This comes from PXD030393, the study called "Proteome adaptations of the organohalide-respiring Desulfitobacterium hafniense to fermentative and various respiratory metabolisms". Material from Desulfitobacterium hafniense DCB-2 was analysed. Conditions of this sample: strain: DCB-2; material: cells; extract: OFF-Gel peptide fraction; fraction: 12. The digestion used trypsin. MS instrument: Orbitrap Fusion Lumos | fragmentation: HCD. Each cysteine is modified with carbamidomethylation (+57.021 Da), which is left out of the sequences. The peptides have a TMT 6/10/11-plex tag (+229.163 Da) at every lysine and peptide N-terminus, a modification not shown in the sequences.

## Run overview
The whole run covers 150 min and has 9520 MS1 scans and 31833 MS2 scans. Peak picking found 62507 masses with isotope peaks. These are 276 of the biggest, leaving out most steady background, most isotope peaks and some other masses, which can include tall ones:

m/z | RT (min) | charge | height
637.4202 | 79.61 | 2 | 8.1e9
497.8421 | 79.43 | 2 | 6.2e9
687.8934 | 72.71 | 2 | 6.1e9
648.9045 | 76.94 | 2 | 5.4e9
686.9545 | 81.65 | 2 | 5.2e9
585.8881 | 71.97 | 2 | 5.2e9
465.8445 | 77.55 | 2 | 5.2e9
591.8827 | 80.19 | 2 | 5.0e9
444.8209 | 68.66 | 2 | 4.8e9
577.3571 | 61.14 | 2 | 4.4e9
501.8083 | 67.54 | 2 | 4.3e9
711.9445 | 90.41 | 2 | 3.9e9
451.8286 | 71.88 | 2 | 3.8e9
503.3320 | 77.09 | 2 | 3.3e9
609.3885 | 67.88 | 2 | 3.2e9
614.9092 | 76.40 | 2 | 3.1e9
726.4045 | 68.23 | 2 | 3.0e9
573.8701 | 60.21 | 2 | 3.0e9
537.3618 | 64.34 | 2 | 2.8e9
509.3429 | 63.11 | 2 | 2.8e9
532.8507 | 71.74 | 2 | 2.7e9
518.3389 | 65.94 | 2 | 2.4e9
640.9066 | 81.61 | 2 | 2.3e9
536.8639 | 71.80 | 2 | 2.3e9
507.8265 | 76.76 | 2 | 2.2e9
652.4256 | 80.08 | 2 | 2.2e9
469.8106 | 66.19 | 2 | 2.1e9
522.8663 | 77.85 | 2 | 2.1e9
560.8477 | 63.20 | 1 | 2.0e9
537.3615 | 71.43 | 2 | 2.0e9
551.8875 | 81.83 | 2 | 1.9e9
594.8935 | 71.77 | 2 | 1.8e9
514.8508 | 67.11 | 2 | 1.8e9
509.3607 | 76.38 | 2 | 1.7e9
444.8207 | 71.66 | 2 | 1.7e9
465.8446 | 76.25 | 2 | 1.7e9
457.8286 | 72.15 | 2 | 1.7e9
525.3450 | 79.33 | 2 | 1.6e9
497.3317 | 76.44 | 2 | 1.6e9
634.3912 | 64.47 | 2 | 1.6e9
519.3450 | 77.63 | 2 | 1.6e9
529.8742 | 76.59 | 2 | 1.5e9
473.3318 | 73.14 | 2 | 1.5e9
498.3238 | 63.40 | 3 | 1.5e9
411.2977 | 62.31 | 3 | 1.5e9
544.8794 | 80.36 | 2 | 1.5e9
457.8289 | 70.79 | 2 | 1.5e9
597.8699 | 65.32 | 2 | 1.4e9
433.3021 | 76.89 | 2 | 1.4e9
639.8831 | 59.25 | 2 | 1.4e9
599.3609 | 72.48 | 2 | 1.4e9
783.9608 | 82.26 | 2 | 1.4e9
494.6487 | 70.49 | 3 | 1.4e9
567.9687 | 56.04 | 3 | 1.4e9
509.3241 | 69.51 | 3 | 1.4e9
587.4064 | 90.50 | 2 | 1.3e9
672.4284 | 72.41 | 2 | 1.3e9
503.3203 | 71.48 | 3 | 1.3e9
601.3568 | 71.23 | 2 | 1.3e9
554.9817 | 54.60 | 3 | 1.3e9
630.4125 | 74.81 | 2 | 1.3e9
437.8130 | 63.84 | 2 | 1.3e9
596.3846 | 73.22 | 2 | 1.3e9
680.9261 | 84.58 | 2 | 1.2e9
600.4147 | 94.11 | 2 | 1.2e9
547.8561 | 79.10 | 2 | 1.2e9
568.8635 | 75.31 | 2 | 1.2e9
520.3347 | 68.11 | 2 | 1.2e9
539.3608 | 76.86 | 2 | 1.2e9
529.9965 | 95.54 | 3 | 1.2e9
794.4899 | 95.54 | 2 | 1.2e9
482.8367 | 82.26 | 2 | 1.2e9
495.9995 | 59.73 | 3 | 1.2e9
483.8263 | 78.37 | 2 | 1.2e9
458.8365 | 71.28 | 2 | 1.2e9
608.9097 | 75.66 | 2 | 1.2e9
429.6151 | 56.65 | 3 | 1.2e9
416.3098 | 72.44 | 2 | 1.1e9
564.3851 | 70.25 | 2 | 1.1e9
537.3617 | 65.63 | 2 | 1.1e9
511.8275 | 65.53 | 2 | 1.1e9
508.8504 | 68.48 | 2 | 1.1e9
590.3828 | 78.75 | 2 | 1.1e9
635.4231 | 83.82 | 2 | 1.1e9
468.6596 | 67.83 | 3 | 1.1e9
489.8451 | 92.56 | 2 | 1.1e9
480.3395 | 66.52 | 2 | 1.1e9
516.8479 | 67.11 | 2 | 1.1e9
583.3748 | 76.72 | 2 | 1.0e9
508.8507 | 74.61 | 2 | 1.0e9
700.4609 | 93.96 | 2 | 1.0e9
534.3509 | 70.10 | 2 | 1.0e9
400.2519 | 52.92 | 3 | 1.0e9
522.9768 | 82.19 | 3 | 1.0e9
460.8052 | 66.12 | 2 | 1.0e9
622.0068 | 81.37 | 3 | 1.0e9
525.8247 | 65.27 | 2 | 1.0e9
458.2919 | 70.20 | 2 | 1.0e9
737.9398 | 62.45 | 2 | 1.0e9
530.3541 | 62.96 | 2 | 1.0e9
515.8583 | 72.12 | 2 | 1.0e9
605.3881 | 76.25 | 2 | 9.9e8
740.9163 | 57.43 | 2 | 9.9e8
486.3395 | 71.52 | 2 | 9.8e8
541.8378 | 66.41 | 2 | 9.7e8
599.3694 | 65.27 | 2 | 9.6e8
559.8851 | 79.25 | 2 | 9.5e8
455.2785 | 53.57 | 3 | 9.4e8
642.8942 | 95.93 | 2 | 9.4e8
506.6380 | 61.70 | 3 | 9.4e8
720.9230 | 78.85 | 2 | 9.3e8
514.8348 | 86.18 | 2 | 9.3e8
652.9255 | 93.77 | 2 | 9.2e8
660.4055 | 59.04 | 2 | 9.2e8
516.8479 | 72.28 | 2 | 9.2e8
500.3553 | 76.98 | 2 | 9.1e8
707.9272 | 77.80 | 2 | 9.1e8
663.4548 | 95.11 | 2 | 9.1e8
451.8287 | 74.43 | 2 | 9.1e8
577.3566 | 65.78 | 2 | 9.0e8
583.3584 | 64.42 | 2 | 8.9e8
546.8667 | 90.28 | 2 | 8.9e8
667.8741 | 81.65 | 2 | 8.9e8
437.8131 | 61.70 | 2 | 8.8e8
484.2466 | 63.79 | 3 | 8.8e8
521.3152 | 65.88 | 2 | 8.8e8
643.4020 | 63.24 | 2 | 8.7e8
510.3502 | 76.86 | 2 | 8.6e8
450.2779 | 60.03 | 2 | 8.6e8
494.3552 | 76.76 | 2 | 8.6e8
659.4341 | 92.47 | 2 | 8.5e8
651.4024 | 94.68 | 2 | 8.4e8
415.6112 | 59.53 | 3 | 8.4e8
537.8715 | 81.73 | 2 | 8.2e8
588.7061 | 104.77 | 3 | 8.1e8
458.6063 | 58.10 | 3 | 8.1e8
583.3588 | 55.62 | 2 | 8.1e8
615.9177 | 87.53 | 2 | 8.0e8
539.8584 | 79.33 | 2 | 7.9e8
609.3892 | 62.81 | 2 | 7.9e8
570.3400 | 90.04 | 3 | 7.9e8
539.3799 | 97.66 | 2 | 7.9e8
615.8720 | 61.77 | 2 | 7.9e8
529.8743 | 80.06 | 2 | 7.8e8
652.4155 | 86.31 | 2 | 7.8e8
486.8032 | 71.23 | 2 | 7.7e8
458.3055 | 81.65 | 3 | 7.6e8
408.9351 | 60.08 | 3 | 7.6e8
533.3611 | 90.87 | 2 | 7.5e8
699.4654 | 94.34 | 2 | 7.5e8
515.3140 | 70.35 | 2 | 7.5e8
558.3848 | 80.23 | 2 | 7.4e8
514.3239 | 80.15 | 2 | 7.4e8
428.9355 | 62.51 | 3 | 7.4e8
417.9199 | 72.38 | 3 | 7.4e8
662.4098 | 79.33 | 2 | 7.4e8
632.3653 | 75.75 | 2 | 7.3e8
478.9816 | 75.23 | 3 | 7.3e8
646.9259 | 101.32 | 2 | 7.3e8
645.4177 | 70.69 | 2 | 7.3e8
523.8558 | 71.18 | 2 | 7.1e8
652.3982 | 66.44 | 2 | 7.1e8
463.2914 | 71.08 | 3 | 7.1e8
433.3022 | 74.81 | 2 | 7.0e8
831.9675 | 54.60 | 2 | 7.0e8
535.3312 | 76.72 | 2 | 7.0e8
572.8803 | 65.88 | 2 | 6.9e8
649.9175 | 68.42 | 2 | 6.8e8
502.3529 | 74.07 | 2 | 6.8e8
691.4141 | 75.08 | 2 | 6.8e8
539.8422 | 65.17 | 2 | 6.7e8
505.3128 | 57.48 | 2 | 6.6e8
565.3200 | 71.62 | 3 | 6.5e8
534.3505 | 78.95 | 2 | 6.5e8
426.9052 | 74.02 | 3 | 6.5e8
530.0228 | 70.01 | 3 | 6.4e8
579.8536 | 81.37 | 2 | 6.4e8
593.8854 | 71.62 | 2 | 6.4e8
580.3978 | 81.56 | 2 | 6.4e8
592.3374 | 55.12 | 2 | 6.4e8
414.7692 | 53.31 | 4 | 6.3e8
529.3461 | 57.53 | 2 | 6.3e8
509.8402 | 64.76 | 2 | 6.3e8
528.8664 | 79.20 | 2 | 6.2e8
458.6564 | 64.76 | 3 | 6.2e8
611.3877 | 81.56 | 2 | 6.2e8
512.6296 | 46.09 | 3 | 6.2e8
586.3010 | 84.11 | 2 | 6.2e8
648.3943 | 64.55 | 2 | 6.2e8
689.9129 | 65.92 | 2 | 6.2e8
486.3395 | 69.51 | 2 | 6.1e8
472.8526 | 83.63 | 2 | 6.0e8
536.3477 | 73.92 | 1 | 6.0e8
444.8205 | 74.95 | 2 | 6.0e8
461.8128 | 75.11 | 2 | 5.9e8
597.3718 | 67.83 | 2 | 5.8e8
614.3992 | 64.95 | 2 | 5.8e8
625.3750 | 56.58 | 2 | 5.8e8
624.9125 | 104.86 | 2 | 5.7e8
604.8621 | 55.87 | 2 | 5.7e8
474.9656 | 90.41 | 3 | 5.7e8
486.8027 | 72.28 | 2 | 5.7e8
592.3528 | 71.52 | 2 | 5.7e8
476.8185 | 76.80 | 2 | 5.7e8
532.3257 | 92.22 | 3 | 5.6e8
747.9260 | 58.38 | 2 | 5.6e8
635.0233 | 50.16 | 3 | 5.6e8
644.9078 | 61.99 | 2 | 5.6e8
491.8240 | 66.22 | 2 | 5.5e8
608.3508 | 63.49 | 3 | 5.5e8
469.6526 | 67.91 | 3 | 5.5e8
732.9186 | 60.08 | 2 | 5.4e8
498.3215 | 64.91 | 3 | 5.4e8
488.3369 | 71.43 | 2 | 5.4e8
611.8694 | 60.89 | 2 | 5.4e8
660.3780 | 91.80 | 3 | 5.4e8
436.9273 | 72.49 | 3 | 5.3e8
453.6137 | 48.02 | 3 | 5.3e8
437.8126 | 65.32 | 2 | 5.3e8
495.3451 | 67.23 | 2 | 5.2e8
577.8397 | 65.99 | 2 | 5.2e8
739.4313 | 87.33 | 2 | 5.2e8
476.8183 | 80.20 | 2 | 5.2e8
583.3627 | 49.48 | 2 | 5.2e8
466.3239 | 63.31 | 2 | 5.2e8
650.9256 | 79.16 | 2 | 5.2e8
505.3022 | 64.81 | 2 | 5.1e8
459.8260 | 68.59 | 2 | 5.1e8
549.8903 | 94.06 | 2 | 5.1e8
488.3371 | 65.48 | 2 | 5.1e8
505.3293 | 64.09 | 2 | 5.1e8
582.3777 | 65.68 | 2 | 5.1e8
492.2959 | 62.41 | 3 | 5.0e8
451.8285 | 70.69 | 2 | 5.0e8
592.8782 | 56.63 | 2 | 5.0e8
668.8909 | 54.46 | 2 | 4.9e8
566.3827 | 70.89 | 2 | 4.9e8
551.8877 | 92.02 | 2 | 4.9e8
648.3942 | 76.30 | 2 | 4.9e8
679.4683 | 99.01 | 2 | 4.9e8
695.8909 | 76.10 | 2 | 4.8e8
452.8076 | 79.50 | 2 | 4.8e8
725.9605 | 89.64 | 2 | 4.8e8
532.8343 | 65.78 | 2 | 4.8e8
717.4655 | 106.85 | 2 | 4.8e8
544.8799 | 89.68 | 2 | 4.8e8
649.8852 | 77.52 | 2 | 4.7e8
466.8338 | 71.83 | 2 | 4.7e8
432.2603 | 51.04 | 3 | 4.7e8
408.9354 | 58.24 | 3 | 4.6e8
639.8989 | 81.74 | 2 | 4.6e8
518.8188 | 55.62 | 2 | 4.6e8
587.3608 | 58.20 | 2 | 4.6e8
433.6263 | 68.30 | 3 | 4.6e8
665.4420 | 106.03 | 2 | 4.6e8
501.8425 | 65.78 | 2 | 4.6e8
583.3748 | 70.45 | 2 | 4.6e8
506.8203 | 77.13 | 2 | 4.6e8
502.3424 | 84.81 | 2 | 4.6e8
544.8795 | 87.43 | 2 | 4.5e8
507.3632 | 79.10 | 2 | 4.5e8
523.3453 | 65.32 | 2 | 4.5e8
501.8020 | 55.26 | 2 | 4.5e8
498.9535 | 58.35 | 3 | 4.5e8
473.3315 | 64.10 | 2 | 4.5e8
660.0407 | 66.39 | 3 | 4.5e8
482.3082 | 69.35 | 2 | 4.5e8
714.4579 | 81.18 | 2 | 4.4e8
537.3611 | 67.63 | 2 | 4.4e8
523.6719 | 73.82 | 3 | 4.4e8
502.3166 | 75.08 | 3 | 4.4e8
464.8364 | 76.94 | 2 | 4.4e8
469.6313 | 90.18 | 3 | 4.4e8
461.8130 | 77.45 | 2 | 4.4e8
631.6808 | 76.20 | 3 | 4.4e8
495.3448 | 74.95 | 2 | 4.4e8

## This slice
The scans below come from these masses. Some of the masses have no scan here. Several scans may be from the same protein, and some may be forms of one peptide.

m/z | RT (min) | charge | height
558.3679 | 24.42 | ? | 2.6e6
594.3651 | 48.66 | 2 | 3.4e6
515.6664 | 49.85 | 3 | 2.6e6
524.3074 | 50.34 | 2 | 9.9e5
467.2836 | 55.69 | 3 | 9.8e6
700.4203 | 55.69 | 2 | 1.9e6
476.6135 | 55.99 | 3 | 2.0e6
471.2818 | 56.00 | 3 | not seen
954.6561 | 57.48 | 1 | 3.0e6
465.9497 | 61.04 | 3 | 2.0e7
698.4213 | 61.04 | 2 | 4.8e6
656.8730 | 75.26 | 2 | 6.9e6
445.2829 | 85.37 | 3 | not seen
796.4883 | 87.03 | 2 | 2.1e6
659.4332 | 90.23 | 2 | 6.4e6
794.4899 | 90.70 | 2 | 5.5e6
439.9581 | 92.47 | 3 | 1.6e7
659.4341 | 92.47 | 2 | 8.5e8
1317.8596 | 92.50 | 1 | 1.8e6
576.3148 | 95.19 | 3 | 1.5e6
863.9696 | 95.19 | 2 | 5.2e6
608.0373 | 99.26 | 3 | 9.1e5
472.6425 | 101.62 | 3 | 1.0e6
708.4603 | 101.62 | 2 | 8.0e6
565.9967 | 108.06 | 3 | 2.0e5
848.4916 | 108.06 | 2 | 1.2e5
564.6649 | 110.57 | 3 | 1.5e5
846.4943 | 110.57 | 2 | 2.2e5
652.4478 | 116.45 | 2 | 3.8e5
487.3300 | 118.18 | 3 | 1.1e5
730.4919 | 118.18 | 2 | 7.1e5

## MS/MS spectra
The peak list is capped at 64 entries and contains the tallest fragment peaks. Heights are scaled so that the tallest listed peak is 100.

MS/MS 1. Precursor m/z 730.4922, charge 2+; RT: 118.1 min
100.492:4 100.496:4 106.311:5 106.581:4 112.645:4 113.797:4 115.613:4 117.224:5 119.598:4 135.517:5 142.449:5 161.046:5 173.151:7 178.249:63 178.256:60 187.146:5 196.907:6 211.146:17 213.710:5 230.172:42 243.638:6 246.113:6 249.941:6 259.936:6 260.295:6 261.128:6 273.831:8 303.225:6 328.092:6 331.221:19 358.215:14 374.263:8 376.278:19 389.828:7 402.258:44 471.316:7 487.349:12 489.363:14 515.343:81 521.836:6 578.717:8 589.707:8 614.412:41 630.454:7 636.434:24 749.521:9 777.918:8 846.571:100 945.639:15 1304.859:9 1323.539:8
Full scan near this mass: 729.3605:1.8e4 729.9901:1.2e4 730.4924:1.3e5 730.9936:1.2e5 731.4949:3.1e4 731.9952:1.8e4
Peaks accounted for:
376.278: y1
489.363: y2
636.434: y3
749.521: y4
846.571: y5
945.639: y6
331.221: b1
402.258: b2
515.343: b3
614.412: b4
303.225: a1
374.263: a2
487.349: a3
211.146: int(PL)
358.215: int(PLF)
230.172: intact tag
Hits:
1) TALVPLFLK 0.99
Source protein: Glycogen synthase (glgA, B8G1G3)

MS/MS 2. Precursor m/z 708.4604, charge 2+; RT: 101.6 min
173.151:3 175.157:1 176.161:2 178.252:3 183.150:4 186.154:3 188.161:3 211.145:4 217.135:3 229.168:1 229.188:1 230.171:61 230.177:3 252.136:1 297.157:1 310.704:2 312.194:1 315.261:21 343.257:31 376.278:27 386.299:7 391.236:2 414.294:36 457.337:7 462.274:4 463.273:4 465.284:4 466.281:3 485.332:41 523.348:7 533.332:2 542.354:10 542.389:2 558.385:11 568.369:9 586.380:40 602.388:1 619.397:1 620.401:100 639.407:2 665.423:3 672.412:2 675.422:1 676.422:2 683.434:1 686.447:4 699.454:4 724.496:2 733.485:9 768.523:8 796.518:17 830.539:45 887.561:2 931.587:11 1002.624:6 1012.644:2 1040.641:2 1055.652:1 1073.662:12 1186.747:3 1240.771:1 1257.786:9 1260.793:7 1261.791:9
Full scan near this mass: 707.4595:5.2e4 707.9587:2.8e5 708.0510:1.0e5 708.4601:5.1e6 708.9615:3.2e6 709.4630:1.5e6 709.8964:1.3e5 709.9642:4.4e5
Peaks accounted for:
376.278: y1
523.348: y2
620.401: y3
733.485: y4
830.539: y5
931.587: y6
1002.624: y7
1073.662: y8
343.257: b1
414.294: b2
485.332: b3
586.380: b4
683.434: b5
796.518: b6
1040.641: b8
602.388: y3-18
1055.652: y8-18
568.369: b4-18
665.423: b5-18
315.261: a1
386.299: a2
457.337: a3
558.385: a4
768.523: a6
1012.644: a8
699.454: prec-18^2
183.150: int(PL-28)
211.145: int(PL)
312.194: int(TPL)
230.171: intact tag
Hits:
1) LAATPLPFK 0.99
Source protein: Phosphohistidine phosphatase, SixA (Dhaf_2108, B8FS06)

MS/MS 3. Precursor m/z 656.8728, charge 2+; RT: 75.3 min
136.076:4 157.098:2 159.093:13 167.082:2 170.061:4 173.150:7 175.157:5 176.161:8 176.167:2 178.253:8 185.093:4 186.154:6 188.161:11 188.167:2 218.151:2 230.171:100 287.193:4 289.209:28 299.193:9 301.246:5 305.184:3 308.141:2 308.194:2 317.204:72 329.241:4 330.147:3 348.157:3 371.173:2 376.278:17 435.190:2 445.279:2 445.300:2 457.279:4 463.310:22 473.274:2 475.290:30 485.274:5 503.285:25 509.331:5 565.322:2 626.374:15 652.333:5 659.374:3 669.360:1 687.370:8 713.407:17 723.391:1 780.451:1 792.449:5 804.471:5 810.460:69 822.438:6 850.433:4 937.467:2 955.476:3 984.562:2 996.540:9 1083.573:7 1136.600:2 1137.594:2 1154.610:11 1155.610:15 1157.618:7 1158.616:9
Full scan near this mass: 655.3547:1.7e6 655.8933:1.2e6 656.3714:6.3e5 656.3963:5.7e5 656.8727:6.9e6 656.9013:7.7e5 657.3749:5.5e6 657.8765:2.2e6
Peaks accounted for:
376.278: y1
463.310: y2
626.374: y3
713.407: y4
810.460: y5
996.540: y6
317.204: b1
503.285: b2
687.370: b4
850.433: b5
937.467: b6
445.300: y2-18
792.449: y5-18
485.274: b2-18
669.360: b4-18
289.209: a1
475.290: a2
659.374: a4
822.438: a5
157.098: int(PS-28)
167.082: int(PS-18)
185.093: int(PS)
330.147: int(PSY-18)
348.157: int(PSY)
371.173: int(WPS)
435.190: int(PSYS)
136.076: immonium Y
159.093: immonium W
230.171: intact tag
Hits:
1) SWPSYSK 0.99
Source protein: Transcriptional regulator, MerR family (Dhaf_1083, B8FZR9)

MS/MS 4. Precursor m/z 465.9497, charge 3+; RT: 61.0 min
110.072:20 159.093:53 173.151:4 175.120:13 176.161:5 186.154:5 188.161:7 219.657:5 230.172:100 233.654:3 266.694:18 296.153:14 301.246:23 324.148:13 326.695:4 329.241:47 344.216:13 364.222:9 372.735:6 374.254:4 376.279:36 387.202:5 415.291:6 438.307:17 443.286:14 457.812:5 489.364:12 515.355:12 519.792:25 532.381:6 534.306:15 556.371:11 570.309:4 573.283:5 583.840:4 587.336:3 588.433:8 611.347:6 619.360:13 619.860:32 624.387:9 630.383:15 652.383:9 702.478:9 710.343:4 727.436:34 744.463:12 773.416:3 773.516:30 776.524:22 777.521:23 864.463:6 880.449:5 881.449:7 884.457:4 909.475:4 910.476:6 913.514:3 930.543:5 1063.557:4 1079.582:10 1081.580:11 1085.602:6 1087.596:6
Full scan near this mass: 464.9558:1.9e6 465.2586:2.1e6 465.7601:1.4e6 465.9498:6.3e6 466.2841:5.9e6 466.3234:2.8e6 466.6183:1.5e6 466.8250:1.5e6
Peaks accounted for:
376.279: y1
532.381: y2
266.694: y2^2
744.463: y4
372.735: y4^2
930.543: y5
534.306: y6^2
329.241: b1
233.654: b2^2
652.383: b3
326.695: b3^2
864.463: b5
515.355: y2-17
630.383: y3-17
727.436: y4-17
364.222: y4-17^2
913.514: y5-17
301.246: a1
438.307: a2
624.387: a3
296.153: int(HW-28)
324.148: int(HW)
110.072: immonium H
159.093: immonium W
230.172: intact tag
Hits:
1) VHWPDRK 0.95
Source protein: Protein translocase subunit SecE (secE, B8G1U8)

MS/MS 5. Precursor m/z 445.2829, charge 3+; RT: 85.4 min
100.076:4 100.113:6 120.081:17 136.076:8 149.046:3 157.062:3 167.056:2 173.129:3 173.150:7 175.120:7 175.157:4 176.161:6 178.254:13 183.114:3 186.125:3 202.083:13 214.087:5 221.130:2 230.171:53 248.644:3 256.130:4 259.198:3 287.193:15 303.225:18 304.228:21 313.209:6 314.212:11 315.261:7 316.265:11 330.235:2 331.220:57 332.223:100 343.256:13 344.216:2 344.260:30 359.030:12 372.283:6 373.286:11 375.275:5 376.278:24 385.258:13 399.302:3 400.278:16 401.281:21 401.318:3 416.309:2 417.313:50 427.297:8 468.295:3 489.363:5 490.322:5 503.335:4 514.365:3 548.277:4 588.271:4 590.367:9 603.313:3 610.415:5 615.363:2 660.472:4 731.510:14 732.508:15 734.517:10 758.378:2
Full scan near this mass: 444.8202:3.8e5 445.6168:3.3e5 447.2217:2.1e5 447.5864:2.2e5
Peaks accounted for:
376.278: y1
490.322: y2
287.193: b1
400.278: b2
610.415: b4
259.198: a1
372.283: a2
136.076: immonium Y
230.171: intact tag
Hits:
1) GLPLAYNK 0.70
2) none of these 0.30
Source protein: Argininosuccinate lyase (argH, B8FWX3), if the peptide is right

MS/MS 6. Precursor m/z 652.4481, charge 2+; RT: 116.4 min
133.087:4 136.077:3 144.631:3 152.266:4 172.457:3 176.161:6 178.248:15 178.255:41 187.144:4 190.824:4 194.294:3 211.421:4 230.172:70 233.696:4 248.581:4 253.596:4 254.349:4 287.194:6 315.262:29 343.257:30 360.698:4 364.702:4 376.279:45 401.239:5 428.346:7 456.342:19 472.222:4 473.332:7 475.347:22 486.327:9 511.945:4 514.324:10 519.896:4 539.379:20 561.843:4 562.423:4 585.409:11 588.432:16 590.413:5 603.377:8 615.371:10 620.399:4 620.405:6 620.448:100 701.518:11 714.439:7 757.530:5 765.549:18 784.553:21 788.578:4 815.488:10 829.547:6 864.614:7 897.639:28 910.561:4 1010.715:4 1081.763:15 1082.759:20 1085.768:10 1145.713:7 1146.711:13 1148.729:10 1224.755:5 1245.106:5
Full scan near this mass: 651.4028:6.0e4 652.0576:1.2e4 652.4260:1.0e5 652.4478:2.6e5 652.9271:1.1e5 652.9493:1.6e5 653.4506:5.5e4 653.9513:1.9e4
Peaks accounted for:
376.279: y1
475.347: y2
588.432: y3
701.518: y4
343.257: b1
456.342: b2
603.377: b3
829.547: b5
784.553: y5-64
897.639: y6-64
539.379: b3-64
765.549: b5-64
864.614: b6-64
315.262: a1
428.346: a2
620.448: prec-64^2
230.172: intact tag
Hits:
1) ILM(+15.99)LLVK 0.90
Source protein: Transcriptional regulator, ArsR family (Dhaf_1200, B8G143)

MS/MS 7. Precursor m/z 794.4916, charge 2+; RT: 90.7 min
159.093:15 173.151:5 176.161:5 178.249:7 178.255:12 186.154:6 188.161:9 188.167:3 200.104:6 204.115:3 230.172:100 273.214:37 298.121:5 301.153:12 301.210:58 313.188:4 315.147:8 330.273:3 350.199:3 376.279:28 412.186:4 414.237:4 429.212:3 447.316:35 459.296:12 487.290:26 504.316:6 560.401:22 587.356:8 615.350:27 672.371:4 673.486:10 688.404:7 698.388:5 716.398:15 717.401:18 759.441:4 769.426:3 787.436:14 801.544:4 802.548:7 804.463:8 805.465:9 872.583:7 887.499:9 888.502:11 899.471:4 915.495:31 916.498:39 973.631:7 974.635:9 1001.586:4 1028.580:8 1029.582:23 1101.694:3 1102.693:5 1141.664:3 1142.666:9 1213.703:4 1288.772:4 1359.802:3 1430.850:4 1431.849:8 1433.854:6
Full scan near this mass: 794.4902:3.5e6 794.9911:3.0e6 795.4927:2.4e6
Peaks accounted for:
376.279: y1
447.316: y2
560.401: y3
673.486: y4
801.544: y5
872.583: y6
973.631: y7
1101.694: y8
301.210: b1
487.290: b2
615.350: b3
716.398: b4
787.436: b5
915.495: b6
1028.580: b7
1141.664: b8
698.388: b4-18
769.426: b5-18
273.214: a1
459.296: a2
587.356: a3
688.404: a4
759.441: a5
887.499: a6
200.104: int(AQ)
301.153: int(QTA)
313.188: int(AQI)
315.147: int(WQ)
414.237: int(TAQI)
429.212: int(QTAQ)
159.093: immonium W
230.172: intact tag
Hits:
1) AWQTAQIIAK 0.99
Source protein: Phosphohistidine phosphatase, SixA (Dhaf_2108, B8FS06)

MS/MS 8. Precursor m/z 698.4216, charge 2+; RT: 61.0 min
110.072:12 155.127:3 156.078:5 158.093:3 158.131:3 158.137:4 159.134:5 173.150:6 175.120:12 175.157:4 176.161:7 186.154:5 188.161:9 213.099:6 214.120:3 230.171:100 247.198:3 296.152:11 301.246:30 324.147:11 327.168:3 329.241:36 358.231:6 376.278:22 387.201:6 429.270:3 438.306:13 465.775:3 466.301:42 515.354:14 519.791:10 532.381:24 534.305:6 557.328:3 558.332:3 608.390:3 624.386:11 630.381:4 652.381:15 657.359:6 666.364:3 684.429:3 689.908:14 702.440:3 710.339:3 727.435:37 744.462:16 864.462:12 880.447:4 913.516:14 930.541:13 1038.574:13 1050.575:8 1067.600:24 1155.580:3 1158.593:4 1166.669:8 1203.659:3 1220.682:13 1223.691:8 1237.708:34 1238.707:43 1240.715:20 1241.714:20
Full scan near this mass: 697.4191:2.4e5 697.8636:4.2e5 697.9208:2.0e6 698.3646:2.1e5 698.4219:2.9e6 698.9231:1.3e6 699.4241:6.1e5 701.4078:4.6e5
The same neutral mass as scan 4, in a different charge state and at about the same time. Recurring here: that scan's b1, b3, b5, y1, y2, y4, y5 and y6^2.
Peaks accounted for:
376.278: y1
532.381: y2
744.462: y4
930.541: y5
465.775: y5^2
1067.600: y6
534.305: y6^2
329.241: b1
466.301: b2
652.381: b3
864.462: b5
515.354: y2-17
630.381: y3-17
727.435: y4-17
913.516: y5-17
1050.575: y6-17
301.246: a1
438.306: a2
624.386: a3
689.908: prec-17^2
296.152: int(HW-28)
324.147: int(HW)
110.072: immonium H
230.171: intact tag
Hits:
1) VHWPDRK 0.98
Source protein: Protein translocase subunit SecE (secE, B8G1U8)

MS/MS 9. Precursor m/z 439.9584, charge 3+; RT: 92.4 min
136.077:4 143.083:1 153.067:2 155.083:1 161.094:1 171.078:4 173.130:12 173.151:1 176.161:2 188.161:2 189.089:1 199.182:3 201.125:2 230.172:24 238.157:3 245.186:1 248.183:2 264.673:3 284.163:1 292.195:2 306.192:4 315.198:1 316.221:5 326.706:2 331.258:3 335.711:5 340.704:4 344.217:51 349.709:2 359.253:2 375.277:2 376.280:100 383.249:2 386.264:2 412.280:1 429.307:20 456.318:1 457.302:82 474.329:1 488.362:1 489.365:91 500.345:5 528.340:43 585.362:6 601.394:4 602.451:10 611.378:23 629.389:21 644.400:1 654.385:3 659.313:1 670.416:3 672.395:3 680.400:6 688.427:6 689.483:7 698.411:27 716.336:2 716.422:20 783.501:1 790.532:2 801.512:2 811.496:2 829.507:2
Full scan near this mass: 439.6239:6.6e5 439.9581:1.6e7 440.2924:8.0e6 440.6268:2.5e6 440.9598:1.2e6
Peaks accounted for:
376.280: y1
489.365: y2
245.186: y2^2
602.451: y3
689.483: y4
790.532: y5
344.217: b1
457.302: b2
528.340: b3
629.389: b4
716.422: b5
829.507: b6
359.253: y1-17
611.378: b4-18
698.411: b5-18
811.496: b6-18
316.221: a1
429.307: a2
500.345: a3
601.394: a4
688.427: a5
801.512: a6
161.094: int(TS-28)
171.078: int(TS-18)
173.130: int(SL-28)
189.089: int(TS)
201.125: int(SL)
230.172: intact tag
Hits:
1) NLATSLLK 0.99
Source protein: Large ribosomal subunit protein bL17 (rplQ, B8G1Z5)

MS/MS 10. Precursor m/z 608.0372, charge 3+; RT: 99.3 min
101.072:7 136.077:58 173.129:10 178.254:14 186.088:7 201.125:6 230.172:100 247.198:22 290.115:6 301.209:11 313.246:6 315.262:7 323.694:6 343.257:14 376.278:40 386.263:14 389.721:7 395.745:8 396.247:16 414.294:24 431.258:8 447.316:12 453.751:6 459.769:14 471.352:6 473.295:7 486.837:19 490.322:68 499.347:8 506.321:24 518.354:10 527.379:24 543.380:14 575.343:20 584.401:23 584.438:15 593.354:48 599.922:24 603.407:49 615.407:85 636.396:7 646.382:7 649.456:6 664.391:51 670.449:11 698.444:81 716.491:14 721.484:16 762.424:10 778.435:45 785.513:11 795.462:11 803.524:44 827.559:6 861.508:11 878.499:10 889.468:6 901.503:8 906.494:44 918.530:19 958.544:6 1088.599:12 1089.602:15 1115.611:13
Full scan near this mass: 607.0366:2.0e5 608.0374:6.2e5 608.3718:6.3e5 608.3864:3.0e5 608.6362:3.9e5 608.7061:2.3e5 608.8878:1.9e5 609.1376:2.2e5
Peaks accounted for:
376.278: y1
490.322: y2
603.407: y3
716.491: y4
803.524: y5
343.257: b1
506.321: b2
593.354: b3
664.391: b4
778.435: b5
906.494: b6
473.295: y2-17
785.513: y5-18
575.343: b3-18
646.382: b4-18
889.468: b6-17
1088.599: b8-18
315.262: a1
636.396: a4
878.499: a6
173.129: int(IS-28)
186.088: int(AN)
201.125: int(IS)
101.072: immonium Q
136.077: immonium Y
230.172: intact tag
1089.602: b8-18 13C
Hits:
1) LYSANQISLLNK 0.99
Source protein: Transcriptional regulator, MerR family (Dhaf_2598, B8FVB6)

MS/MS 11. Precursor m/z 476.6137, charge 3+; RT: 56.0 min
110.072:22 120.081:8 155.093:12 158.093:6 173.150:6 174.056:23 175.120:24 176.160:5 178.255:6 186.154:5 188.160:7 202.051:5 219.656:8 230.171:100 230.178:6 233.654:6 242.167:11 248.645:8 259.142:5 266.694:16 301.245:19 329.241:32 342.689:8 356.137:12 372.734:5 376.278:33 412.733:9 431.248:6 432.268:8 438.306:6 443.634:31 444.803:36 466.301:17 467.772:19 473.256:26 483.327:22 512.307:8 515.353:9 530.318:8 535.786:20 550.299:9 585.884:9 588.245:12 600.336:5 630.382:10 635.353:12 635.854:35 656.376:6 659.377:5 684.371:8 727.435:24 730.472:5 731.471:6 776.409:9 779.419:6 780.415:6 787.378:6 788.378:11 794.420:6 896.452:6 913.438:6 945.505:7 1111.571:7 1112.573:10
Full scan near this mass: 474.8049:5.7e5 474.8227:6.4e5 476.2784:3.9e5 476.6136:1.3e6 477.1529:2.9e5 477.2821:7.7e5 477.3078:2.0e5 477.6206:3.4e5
Relative to scan 8, this peptide measures about 31.99 Da heavier. The peaks in common include that scan's b1, b2 and y1. Shifted by that mass, divided by the ion's charge: that scan's b3 to 684.371, b5 to 896.452, y6^2 to 550.299.
Peaks accounted for:
376.278: y1
266.694: y2^2
372.734: y4^2
550.299: y6^2
329.241: b1
466.301: b2
233.654: b2^2
684.371: b3
342.689: b3^2
896.452: b5
515.353: y2-17
630.382: y3-17
727.435: y4-17
945.505: y5-17
473.256: y5-17^2
301.245: a1
438.306: a2
656.376: a3
110.072: immonium H
230.171: intact tag
Hits:
1) VHW(+31.99)PDRK 0.90
Source protein: Protein translocase subunit SecE (secE, B8G1U8)

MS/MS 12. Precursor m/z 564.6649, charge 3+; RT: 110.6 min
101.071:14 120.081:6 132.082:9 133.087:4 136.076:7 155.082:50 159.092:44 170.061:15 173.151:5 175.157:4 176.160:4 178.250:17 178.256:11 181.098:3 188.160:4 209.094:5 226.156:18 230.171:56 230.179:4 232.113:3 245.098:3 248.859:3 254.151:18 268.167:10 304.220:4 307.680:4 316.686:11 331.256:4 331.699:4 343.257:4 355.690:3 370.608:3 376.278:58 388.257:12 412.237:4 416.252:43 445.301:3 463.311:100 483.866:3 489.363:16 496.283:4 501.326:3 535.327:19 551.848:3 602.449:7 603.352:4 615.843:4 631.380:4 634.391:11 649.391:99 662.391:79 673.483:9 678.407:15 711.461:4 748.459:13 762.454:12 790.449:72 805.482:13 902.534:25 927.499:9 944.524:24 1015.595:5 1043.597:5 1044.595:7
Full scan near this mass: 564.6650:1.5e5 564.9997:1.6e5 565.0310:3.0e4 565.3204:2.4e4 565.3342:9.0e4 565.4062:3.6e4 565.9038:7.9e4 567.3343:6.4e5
Peaks accounted for:
376.278: y1
463.311: y2
649.391: y3
748.459: y4
805.482: y5
902.534: y6
416.252: b1
662.391: b3
790.449: b4
944.524: b6
1043.597: b7
445.301: y2-18
631.380: y3-18
316.686: y3-17^2
927.499: b6-17
388.257: a1
535.327: a2
634.391: a3
762.454: a4
1015.595: a7
155.082: int(PG)
254.151: int(PGV)
101.071: immonium Q
120.081: immonium F
159.092: immonium W
230.171: intact tag
Hits:
1) WFVQPGVWSK 0.99
Source protein: Phosphohistidine phosphatase, SixA (Dhaf_2108, B8FS06)

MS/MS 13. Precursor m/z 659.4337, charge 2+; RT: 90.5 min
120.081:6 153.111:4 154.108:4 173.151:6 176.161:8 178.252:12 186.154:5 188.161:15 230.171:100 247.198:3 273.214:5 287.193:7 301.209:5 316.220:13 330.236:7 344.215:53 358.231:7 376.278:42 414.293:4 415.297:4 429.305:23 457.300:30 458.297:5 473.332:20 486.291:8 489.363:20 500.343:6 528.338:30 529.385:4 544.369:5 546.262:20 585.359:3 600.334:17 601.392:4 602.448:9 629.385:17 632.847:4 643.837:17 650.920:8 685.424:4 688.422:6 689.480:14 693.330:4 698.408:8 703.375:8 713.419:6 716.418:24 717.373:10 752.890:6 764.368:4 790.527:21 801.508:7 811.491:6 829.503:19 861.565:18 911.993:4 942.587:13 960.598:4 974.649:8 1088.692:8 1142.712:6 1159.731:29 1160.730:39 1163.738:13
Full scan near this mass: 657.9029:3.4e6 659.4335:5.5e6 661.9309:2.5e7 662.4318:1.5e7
The same neutral mass as scan 9, at another charge, but 2 min earlier. Recurring here: that scan's b4, b5, b6, y1, y2, y3, y4 and y5.
Peaks accounted for:
376.278: y1
489.363: y2
602.448: y3
689.480: y4
790.527: y5
861.565: y6
974.649: y7
344.215: b1
457.300: b2
528.338: b3
629.385: b4
716.418: b5
829.503: b6
942.587: b7
698.408: b5-18
811.491: b6-18
316.220: a1
429.305: a2
500.343: a3
601.392: a4
688.422: a5
801.508: a6
650.920: prec-17^2
230.171: intact tag
Hits:
1) NLATSLLK 0.99
Source protein: Large ribosomal subunit protein bL17 (rplQ, B8G1Z5)

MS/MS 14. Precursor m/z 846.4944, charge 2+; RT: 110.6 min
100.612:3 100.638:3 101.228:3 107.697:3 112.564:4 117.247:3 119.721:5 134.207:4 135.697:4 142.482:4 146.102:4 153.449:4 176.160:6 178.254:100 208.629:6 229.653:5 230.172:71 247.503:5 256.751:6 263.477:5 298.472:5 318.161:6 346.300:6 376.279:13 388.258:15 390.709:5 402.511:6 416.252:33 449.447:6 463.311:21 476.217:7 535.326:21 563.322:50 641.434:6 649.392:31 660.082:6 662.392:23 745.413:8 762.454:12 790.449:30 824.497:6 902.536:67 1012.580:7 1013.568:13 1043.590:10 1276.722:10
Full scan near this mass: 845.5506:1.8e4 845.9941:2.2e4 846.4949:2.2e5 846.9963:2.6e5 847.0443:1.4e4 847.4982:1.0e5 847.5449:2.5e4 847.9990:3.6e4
The same neutral mass as scan 12, at another charge and at about the same time. Recurring here: scan 12's b1, b3, b4, b7, y1, y2, y3 and y6.
Peaks accounted for:
376.279: y1
463.311: y2
649.392: y3
902.536: y6
416.252: b1
563.322: b2
662.392: b3
790.449: b4
1043.590: b7
1012.580: y7-18
1013.568: y7-17
388.258: a1
535.326: a2
762.454: a4
230.172: intact tag
Hits:
1) WFVQPGVWSK 0.99
Source protein: Phosphohistidine phosphatase, SixA (Dhaf_2108, B8FS06)

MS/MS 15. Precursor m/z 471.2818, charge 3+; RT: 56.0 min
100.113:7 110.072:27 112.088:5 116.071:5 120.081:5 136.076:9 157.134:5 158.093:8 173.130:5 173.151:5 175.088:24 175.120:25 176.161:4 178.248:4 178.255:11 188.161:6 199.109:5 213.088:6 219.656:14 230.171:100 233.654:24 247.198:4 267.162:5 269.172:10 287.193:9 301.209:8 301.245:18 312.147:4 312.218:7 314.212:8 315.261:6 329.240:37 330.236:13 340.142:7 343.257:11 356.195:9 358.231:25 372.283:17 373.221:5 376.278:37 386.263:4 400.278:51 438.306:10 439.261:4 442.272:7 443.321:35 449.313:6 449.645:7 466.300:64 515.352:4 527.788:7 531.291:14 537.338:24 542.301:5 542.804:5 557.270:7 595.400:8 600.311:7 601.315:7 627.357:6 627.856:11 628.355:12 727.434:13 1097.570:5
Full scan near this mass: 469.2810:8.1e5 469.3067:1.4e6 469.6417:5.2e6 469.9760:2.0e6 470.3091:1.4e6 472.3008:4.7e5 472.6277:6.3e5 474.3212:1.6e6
Peaks accounted for: no assignments
Hits: unknown

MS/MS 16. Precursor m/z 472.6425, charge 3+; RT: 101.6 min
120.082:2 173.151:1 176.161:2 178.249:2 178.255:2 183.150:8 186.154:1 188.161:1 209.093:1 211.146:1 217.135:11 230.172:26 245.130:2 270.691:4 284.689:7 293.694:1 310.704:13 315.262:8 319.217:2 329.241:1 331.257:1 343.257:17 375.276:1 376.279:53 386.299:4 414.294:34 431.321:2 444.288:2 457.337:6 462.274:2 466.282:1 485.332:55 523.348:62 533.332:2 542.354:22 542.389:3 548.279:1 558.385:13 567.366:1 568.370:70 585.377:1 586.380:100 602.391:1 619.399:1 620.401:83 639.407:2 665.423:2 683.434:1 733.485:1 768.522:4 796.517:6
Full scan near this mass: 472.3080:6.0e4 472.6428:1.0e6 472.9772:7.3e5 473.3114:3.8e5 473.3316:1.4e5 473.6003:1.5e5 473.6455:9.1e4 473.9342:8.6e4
Same neutral mass as scan 2, at another charge and at about the same time. Shared peaks include scan 2's b3, b4, b5, b6, y1, y2, y3 and y4.
Peaks accounted for:
376.279: y1
523.348: y2
620.401: y3
310.704: y3^2
733.485: y4
343.257: b1
414.294: b2
485.332: b3
586.380: b4
683.434: b5
796.517: b6
602.391: y3-18
568.370: b4-18
665.423: b5-18
315.262: a1
386.299: a2
457.337: a3
558.385: a4
768.522: a6
183.150: int(PL-28)
211.146: int(PL)
217.135: int(PF-28)
245.130: int(PF)
120.082: immonium F
230.172: intact tag
Hits:
1) LAATPLPFK 0.99
Source protein: Phosphohistidine phosphatase, SixA (Dhaf_2108, B8FS06)

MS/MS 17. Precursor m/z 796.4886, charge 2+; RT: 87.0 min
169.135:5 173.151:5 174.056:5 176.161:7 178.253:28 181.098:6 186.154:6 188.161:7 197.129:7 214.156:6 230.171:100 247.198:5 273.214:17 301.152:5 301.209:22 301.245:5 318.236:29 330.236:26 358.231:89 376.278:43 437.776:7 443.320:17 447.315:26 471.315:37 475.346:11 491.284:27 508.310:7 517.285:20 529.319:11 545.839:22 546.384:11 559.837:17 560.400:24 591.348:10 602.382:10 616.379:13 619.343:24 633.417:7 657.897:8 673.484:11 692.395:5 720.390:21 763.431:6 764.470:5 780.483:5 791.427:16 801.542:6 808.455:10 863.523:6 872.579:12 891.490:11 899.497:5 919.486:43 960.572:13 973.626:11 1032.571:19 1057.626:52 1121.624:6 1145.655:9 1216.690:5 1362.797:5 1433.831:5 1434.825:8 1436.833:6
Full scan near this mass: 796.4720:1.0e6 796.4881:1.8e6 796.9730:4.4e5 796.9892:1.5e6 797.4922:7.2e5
Against scan 7, this peptide measures about 3.99 Da heavier. The peaks in common include that scan's b1, y1, y2, y3, y4, y5, y6 and y7. Moved by the same mass: that scan's b2 to 491.284, b3 to 619.343, b4 to 720.390, b5 to 791.427, b6 to 919.486.
Peaks accounted for:
376.278: y1
447.315: y2
560.400: y3
673.484: y4
801.542: y5
872.579: y6
973.626: y7
301.209: b1
491.284: b2
619.343: b3
720.390: b4
791.427: b5
919.486: b6
1032.571: b7
1145.655: b8
1216.690: b9
273.214: a1
591.348: a3
692.395: a4
763.431: a5
891.490: a6
301.152: int(QTA)
230.171: intact tag
Hits:
1) AW(+3.99)QTAQIIAK 0.90
Source protein: Phosphohistidine phosphatase, SixA (Dhaf_2108, B8FS06)

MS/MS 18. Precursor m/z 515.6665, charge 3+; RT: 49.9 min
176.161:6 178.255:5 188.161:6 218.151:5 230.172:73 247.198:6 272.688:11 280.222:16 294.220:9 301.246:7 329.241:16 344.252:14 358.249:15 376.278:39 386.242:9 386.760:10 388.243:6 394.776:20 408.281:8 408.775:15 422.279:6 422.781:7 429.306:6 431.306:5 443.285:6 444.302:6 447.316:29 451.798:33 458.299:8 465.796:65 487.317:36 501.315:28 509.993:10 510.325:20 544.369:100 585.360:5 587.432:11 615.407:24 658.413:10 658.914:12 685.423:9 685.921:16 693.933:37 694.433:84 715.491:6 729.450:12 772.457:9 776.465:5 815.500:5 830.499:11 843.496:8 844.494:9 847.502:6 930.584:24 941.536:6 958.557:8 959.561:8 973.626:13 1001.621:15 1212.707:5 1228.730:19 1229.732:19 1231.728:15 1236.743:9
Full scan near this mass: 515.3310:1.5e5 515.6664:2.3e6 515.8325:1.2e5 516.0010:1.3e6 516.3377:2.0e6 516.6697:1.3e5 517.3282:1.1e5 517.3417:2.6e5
Peaks accounted for:
376.278: y1
447.316: y2
544.369: y3
272.688: y3^2
615.407: y4
729.450: y5
830.499: y6
958.557: y7
587.432: b1
294.220: b1^2
715.491: b2
358.249: b2^2
408.775: b3^2
930.584: b4
465.796: b4^2
1001.621: b5
501.315: b5^2
585.360: b7^2
429.306: y2-18
941.536: y7-17
973.626: a5
509.993: prec-17^3
230.172: intact tag
959.561: y7 13C
Hits:
1) KQTNAPAK 0.99
Source protein: Protein translocase subunit SecE (secE, B8G1U8)

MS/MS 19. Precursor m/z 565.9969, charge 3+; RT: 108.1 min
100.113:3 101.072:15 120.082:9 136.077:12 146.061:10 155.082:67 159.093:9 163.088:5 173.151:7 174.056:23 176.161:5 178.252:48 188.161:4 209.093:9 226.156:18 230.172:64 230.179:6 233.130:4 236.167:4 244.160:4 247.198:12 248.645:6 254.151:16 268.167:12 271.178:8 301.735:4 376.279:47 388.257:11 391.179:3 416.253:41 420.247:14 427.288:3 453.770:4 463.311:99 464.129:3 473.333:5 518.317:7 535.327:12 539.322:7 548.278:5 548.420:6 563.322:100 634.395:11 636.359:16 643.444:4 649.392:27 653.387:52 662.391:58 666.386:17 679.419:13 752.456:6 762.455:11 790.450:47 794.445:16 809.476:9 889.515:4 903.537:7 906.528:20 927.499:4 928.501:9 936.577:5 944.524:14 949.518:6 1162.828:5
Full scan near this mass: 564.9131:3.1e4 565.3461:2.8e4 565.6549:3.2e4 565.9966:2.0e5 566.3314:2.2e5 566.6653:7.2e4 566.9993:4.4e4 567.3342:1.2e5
Relative to scan 14, the neutral mass is about 3.99 Da heavier. The peaks in common include that scan's b1, b2, b3, b4, y1 and y2. Moved by the same mass: scan 14's y3 to 653.387, y6 to 906.528.
Peaks accounted for:
376.279: y1
463.311: y2
653.387: y3
752.456: y4
809.476: y5
906.528: y6
453.770: y6^2
416.253: b1
563.322: b2
662.391: b3
790.450: b4
944.524: b6
636.359: y3-17
927.499: b6-17
388.257: a1
535.327: a2
634.395: a3
762.455: a4
155.082: int(PG)
254.151: int(PGV)
101.072: immonium Q
120.082: immonium F
159.093: immonium W
230.172: intact tag
Hits:
1) WFVQPGVW(+3.99)SK 0.90
Source protein: Phosphohistidine phosphatase, SixA (Dhaf_2108, B8FS06)

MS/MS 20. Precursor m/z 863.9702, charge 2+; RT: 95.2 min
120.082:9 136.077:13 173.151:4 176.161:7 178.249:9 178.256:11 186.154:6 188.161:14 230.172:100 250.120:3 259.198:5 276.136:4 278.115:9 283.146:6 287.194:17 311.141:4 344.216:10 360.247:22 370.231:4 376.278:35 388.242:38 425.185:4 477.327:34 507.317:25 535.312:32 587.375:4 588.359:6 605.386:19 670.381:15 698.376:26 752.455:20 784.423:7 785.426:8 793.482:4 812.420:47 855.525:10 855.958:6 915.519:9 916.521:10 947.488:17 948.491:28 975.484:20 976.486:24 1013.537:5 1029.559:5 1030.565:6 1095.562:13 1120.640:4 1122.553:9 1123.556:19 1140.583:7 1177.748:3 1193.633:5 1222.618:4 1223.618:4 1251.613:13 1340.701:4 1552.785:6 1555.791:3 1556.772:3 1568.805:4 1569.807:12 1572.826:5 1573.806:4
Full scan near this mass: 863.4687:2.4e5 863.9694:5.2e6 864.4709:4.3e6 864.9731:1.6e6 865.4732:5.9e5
Peaks accounted for:
376.278: y1
477.327: y2
605.386: y3
752.455: y4
915.519: y5
1029.559: y6
287.194: b1
388.242: b2
535.312: b3
698.376: b4
812.420: b5
975.484: b6
1122.553: b7
587.375: y3-18
588.359: y3-17
370.231: b2-18
259.198: a1
360.247: a2
507.317: a3
670.381: a4
784.423: a5
947.488: a6
250.120: int(YN-28)
276.136: int(FQ)
278.115: int(YN)
283.146: int(FY-28)
311.141: int(FY)
425.185: int(FYN)
120.082: immonium F
136.077: immonium Y
230.172: intact tag
785.426: a5 13C
916.521: y5 13C
976.486: b6 13C
1030.565: y6 13C
Hits:
1) GTFYNYFQTK 0.99
Source protein: Transcriptional regulator, TetR family (Dhaf_4242, B8FUH9)

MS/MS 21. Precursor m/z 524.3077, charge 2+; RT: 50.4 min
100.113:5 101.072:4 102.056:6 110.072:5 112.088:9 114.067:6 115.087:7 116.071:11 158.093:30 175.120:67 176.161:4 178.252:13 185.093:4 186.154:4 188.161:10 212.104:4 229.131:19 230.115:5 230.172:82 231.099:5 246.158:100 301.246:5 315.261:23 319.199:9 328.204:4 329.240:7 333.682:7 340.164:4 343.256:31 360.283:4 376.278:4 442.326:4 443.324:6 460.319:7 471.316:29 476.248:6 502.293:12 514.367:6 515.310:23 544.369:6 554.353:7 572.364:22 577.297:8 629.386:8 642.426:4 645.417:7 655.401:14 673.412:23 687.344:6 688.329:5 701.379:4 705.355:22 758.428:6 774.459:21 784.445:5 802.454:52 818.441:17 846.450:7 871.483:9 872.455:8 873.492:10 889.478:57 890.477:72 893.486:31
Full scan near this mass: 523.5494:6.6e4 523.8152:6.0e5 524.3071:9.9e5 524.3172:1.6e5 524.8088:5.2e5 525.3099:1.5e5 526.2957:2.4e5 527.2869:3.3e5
Peaks accounted for:
175.120: y1
246.158: y2
476.248: y4
577.297: y5
705.355: y6
343.256: b1
471.316: b2
572.364: b3
673.412: b4
802.454: b5
873.492: b6
158.093: y1-17
229.131: y2-17
230.115: y4-17^2
687.344: y6-18
688.329: y6-17
554.353: b3-18
655.401: b4-18
784.445: b5-18
315.261: a1
443.324: a2
544.369: a3
645.417: a4
774.459: a5
231.099: int(TE)
101.072: immonium Q
102.056: immonium E
112.088: immonium R-17
230.172: intact tag
Hits:
1) IQTTEAR 0.99
Source protein: Large ribosomal subunit protein bL17 (rplQ, B8G1Z5)

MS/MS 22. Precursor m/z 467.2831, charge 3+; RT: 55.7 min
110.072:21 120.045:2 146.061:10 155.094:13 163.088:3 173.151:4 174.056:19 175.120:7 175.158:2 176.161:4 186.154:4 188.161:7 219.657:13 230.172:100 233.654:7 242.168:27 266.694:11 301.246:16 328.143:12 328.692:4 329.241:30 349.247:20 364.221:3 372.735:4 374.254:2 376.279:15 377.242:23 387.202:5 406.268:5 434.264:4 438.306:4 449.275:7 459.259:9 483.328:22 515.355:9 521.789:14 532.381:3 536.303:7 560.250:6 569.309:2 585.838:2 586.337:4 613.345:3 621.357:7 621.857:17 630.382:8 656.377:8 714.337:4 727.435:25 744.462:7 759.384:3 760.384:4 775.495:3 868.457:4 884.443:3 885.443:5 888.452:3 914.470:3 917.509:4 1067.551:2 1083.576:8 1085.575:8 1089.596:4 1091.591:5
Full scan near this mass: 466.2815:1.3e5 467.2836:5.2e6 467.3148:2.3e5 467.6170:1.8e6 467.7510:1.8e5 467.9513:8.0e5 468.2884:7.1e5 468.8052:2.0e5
Against scan 8, this peptide measures about 4.00 Da heavier. Shared peaks include that scan's b1, y1, y2 and y4. Shifted by that mass, divided by the ion's charge: scan 8's b3 to 656.377, b5 to 868.457, y6^2 to 536.303.
Peaks accounted for:
376.279: y1
532.381: y2
266.694: y2^2
744.462: y4
372.735: y4^2
536.303: y6^2
329.241: b1
233.654: b2^2
656.377: b3
328.692: b3^2
868.457: b5
515.355: y2-17
630.382: y3-17
727.435: y4-17
364.221: y4-17^2
917.509: y5-17
459.259: y5-17^2
301.246: a1
438.306: a2
110.072: immonium H
230.172: intact tag
Hits:
1) VHW(+3.99)PDRK 0.90
Source protein: Protein translocase subunit SecE (secE, B8G1U8)

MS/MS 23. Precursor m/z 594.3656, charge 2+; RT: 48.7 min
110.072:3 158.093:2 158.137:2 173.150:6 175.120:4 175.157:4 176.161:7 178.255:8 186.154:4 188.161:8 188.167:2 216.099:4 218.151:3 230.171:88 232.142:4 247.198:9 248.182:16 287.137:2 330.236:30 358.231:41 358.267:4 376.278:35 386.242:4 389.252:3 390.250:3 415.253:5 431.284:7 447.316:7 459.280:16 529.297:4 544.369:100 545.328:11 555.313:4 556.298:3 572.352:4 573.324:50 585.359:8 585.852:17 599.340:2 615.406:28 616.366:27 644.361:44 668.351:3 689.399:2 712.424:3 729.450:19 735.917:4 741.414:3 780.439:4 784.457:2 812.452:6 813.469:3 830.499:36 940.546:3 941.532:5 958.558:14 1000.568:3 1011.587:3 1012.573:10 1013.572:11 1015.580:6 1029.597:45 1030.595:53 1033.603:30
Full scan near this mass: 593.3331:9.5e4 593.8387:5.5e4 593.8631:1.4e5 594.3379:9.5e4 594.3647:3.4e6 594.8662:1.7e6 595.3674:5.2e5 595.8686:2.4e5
Compared with scan 18, this peptide measures about 357.26 Da lighter. Recurring here: that scan's y1, y2, y3, y4, y5 and y6. Shifted by that mass: that scan's b2 to 358.231 (b1 here), b4 to 573.324 (b3 here), b5 to 644.361 (b4 here).
Peaks accounted for:
376.278: y1
447.316: y2
544.369: y3
615.406: y4
729.450: y5
830.499: y6
358.231: b1
459.280: b2
573.324: b3
644.361: b4
741.414: b5
812.452: b6
358.267: y1-18
712.424: y5-17
813.469: y6-17
555.313: b3-18
556.298: b3-17
330.236: a1
431.284: a2
545.328: a3
616.366: a4
784.457: a6
585.359: prec-18^2
585.852: prec-17^2
216.099: int(TN)
287.137: int(TNA)
230.171: intact tag
Hits:
1) QTNAPAK 0.99
Source protein: Protein translocase subunit SecE (secE, B8G1U8)

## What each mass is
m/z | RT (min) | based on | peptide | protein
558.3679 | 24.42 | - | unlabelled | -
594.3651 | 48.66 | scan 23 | QTNAPAK | secE
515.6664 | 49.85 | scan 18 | KQTNAPAK | secE
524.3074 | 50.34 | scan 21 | IQTTEAR | rplQ
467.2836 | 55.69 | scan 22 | VHW(+3.99)PDRK | secE
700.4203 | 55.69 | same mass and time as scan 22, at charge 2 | VHW(+3.99)PDRK | secE
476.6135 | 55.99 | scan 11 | VHW(+31.99)PDRK | secE
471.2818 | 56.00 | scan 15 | unlabelled | -
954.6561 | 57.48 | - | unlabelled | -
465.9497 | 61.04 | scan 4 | VHWPDRK | secE
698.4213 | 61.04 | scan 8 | VHWPDRK | secE
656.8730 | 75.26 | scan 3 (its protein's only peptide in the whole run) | SWPSYSK | Transcriptional regulator, MerR family (B8FZR9) (rests on one peptide)
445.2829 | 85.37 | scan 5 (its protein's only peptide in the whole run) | GLPLAYNK (uncertain) | argH, if the peptide is right (rests on one peptide)
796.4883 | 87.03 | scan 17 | AW(+3.99)QTAQIIAK | Phosphohistidine phosphatase, SixA (B8FS06)
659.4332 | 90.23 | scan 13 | NLATSLLK | rplQ
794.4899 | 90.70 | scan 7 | AWQTAQIIAK | Phosphohistidine phosphatase, SixA (B8FS06)
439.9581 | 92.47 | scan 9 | NLATSLLK | rplQ
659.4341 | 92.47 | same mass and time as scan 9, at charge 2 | NLATSLLK | rplQ
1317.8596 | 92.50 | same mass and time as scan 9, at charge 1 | NLATSLLK | rplQ
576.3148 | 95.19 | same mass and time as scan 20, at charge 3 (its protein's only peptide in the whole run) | GTFYNYFQTK | Transcriptional regulator, TetR family (B8FUH9) (rests on one peptide)
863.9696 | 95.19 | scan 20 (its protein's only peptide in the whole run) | GTFYNYFQTK | Transcriptional regulator, TetR family (B8FUH9) (rests on one peptide)
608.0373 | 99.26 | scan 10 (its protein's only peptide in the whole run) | LYSANQISLLNK | Transcriptional regulator, MerR family (B8FVB6) (rests on one peptide)
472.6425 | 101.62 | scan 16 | LAATPLPFK | Phosphohistidine phosphatase, SixA (B8FS06)
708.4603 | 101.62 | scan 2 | LAATPLPFK | Phosphohistidine phosphatase, SixA (B8FS06)
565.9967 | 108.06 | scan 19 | WFVQPGVW(+3.99)SK | Phosphohistidine phosphatase, SixA (B8FS06)
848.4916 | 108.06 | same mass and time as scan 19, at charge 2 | WFVQPGVW(+3.99)SK | Phosphohistidine phosphatase, SixA (B8FS06)
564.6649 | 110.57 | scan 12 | WFVQPGVWSK | Phosphohistidine phosphatase, SixA (B8FS06)
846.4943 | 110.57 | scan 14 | WFVQPGVWSK | Phosphohistidine phosphatase, SixA (B8FS06)
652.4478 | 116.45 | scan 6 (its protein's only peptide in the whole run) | ILM(+15.99)LLVK | Transcriptional regulator, ArsR family (B8G143) (rests on one peptide)
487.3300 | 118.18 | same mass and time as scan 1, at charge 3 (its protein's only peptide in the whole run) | TALVPLFLK | glgA (rests on one peptide)
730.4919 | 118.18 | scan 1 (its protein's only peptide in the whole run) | TALVPLFLK | glgA (rests on one peptide)

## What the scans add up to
- Scans 2, 7, 12, 14, 16, 17 and 19: 3 peptides of Phosphohistidine phosphatase, SixA (Dhaf_2108, B8FS06). These scans cover residues 58-67, 118-126 and 147-156 of its 156 residues.
- Scans 4, 8, 11, 18, 22 and 23: 3 peptides of Protein translocase subunit SecE (secE, B8G1U8). These scans cover residues 6-13 and 30-36 of its 72 residues.
- Scans 9, 13 and 21: 2 peptides of Large ribosomal subunit protein bL17 (rplQ, B8G1Z5). These scans cover residues 19-26 and 30-36 of its 112 residues.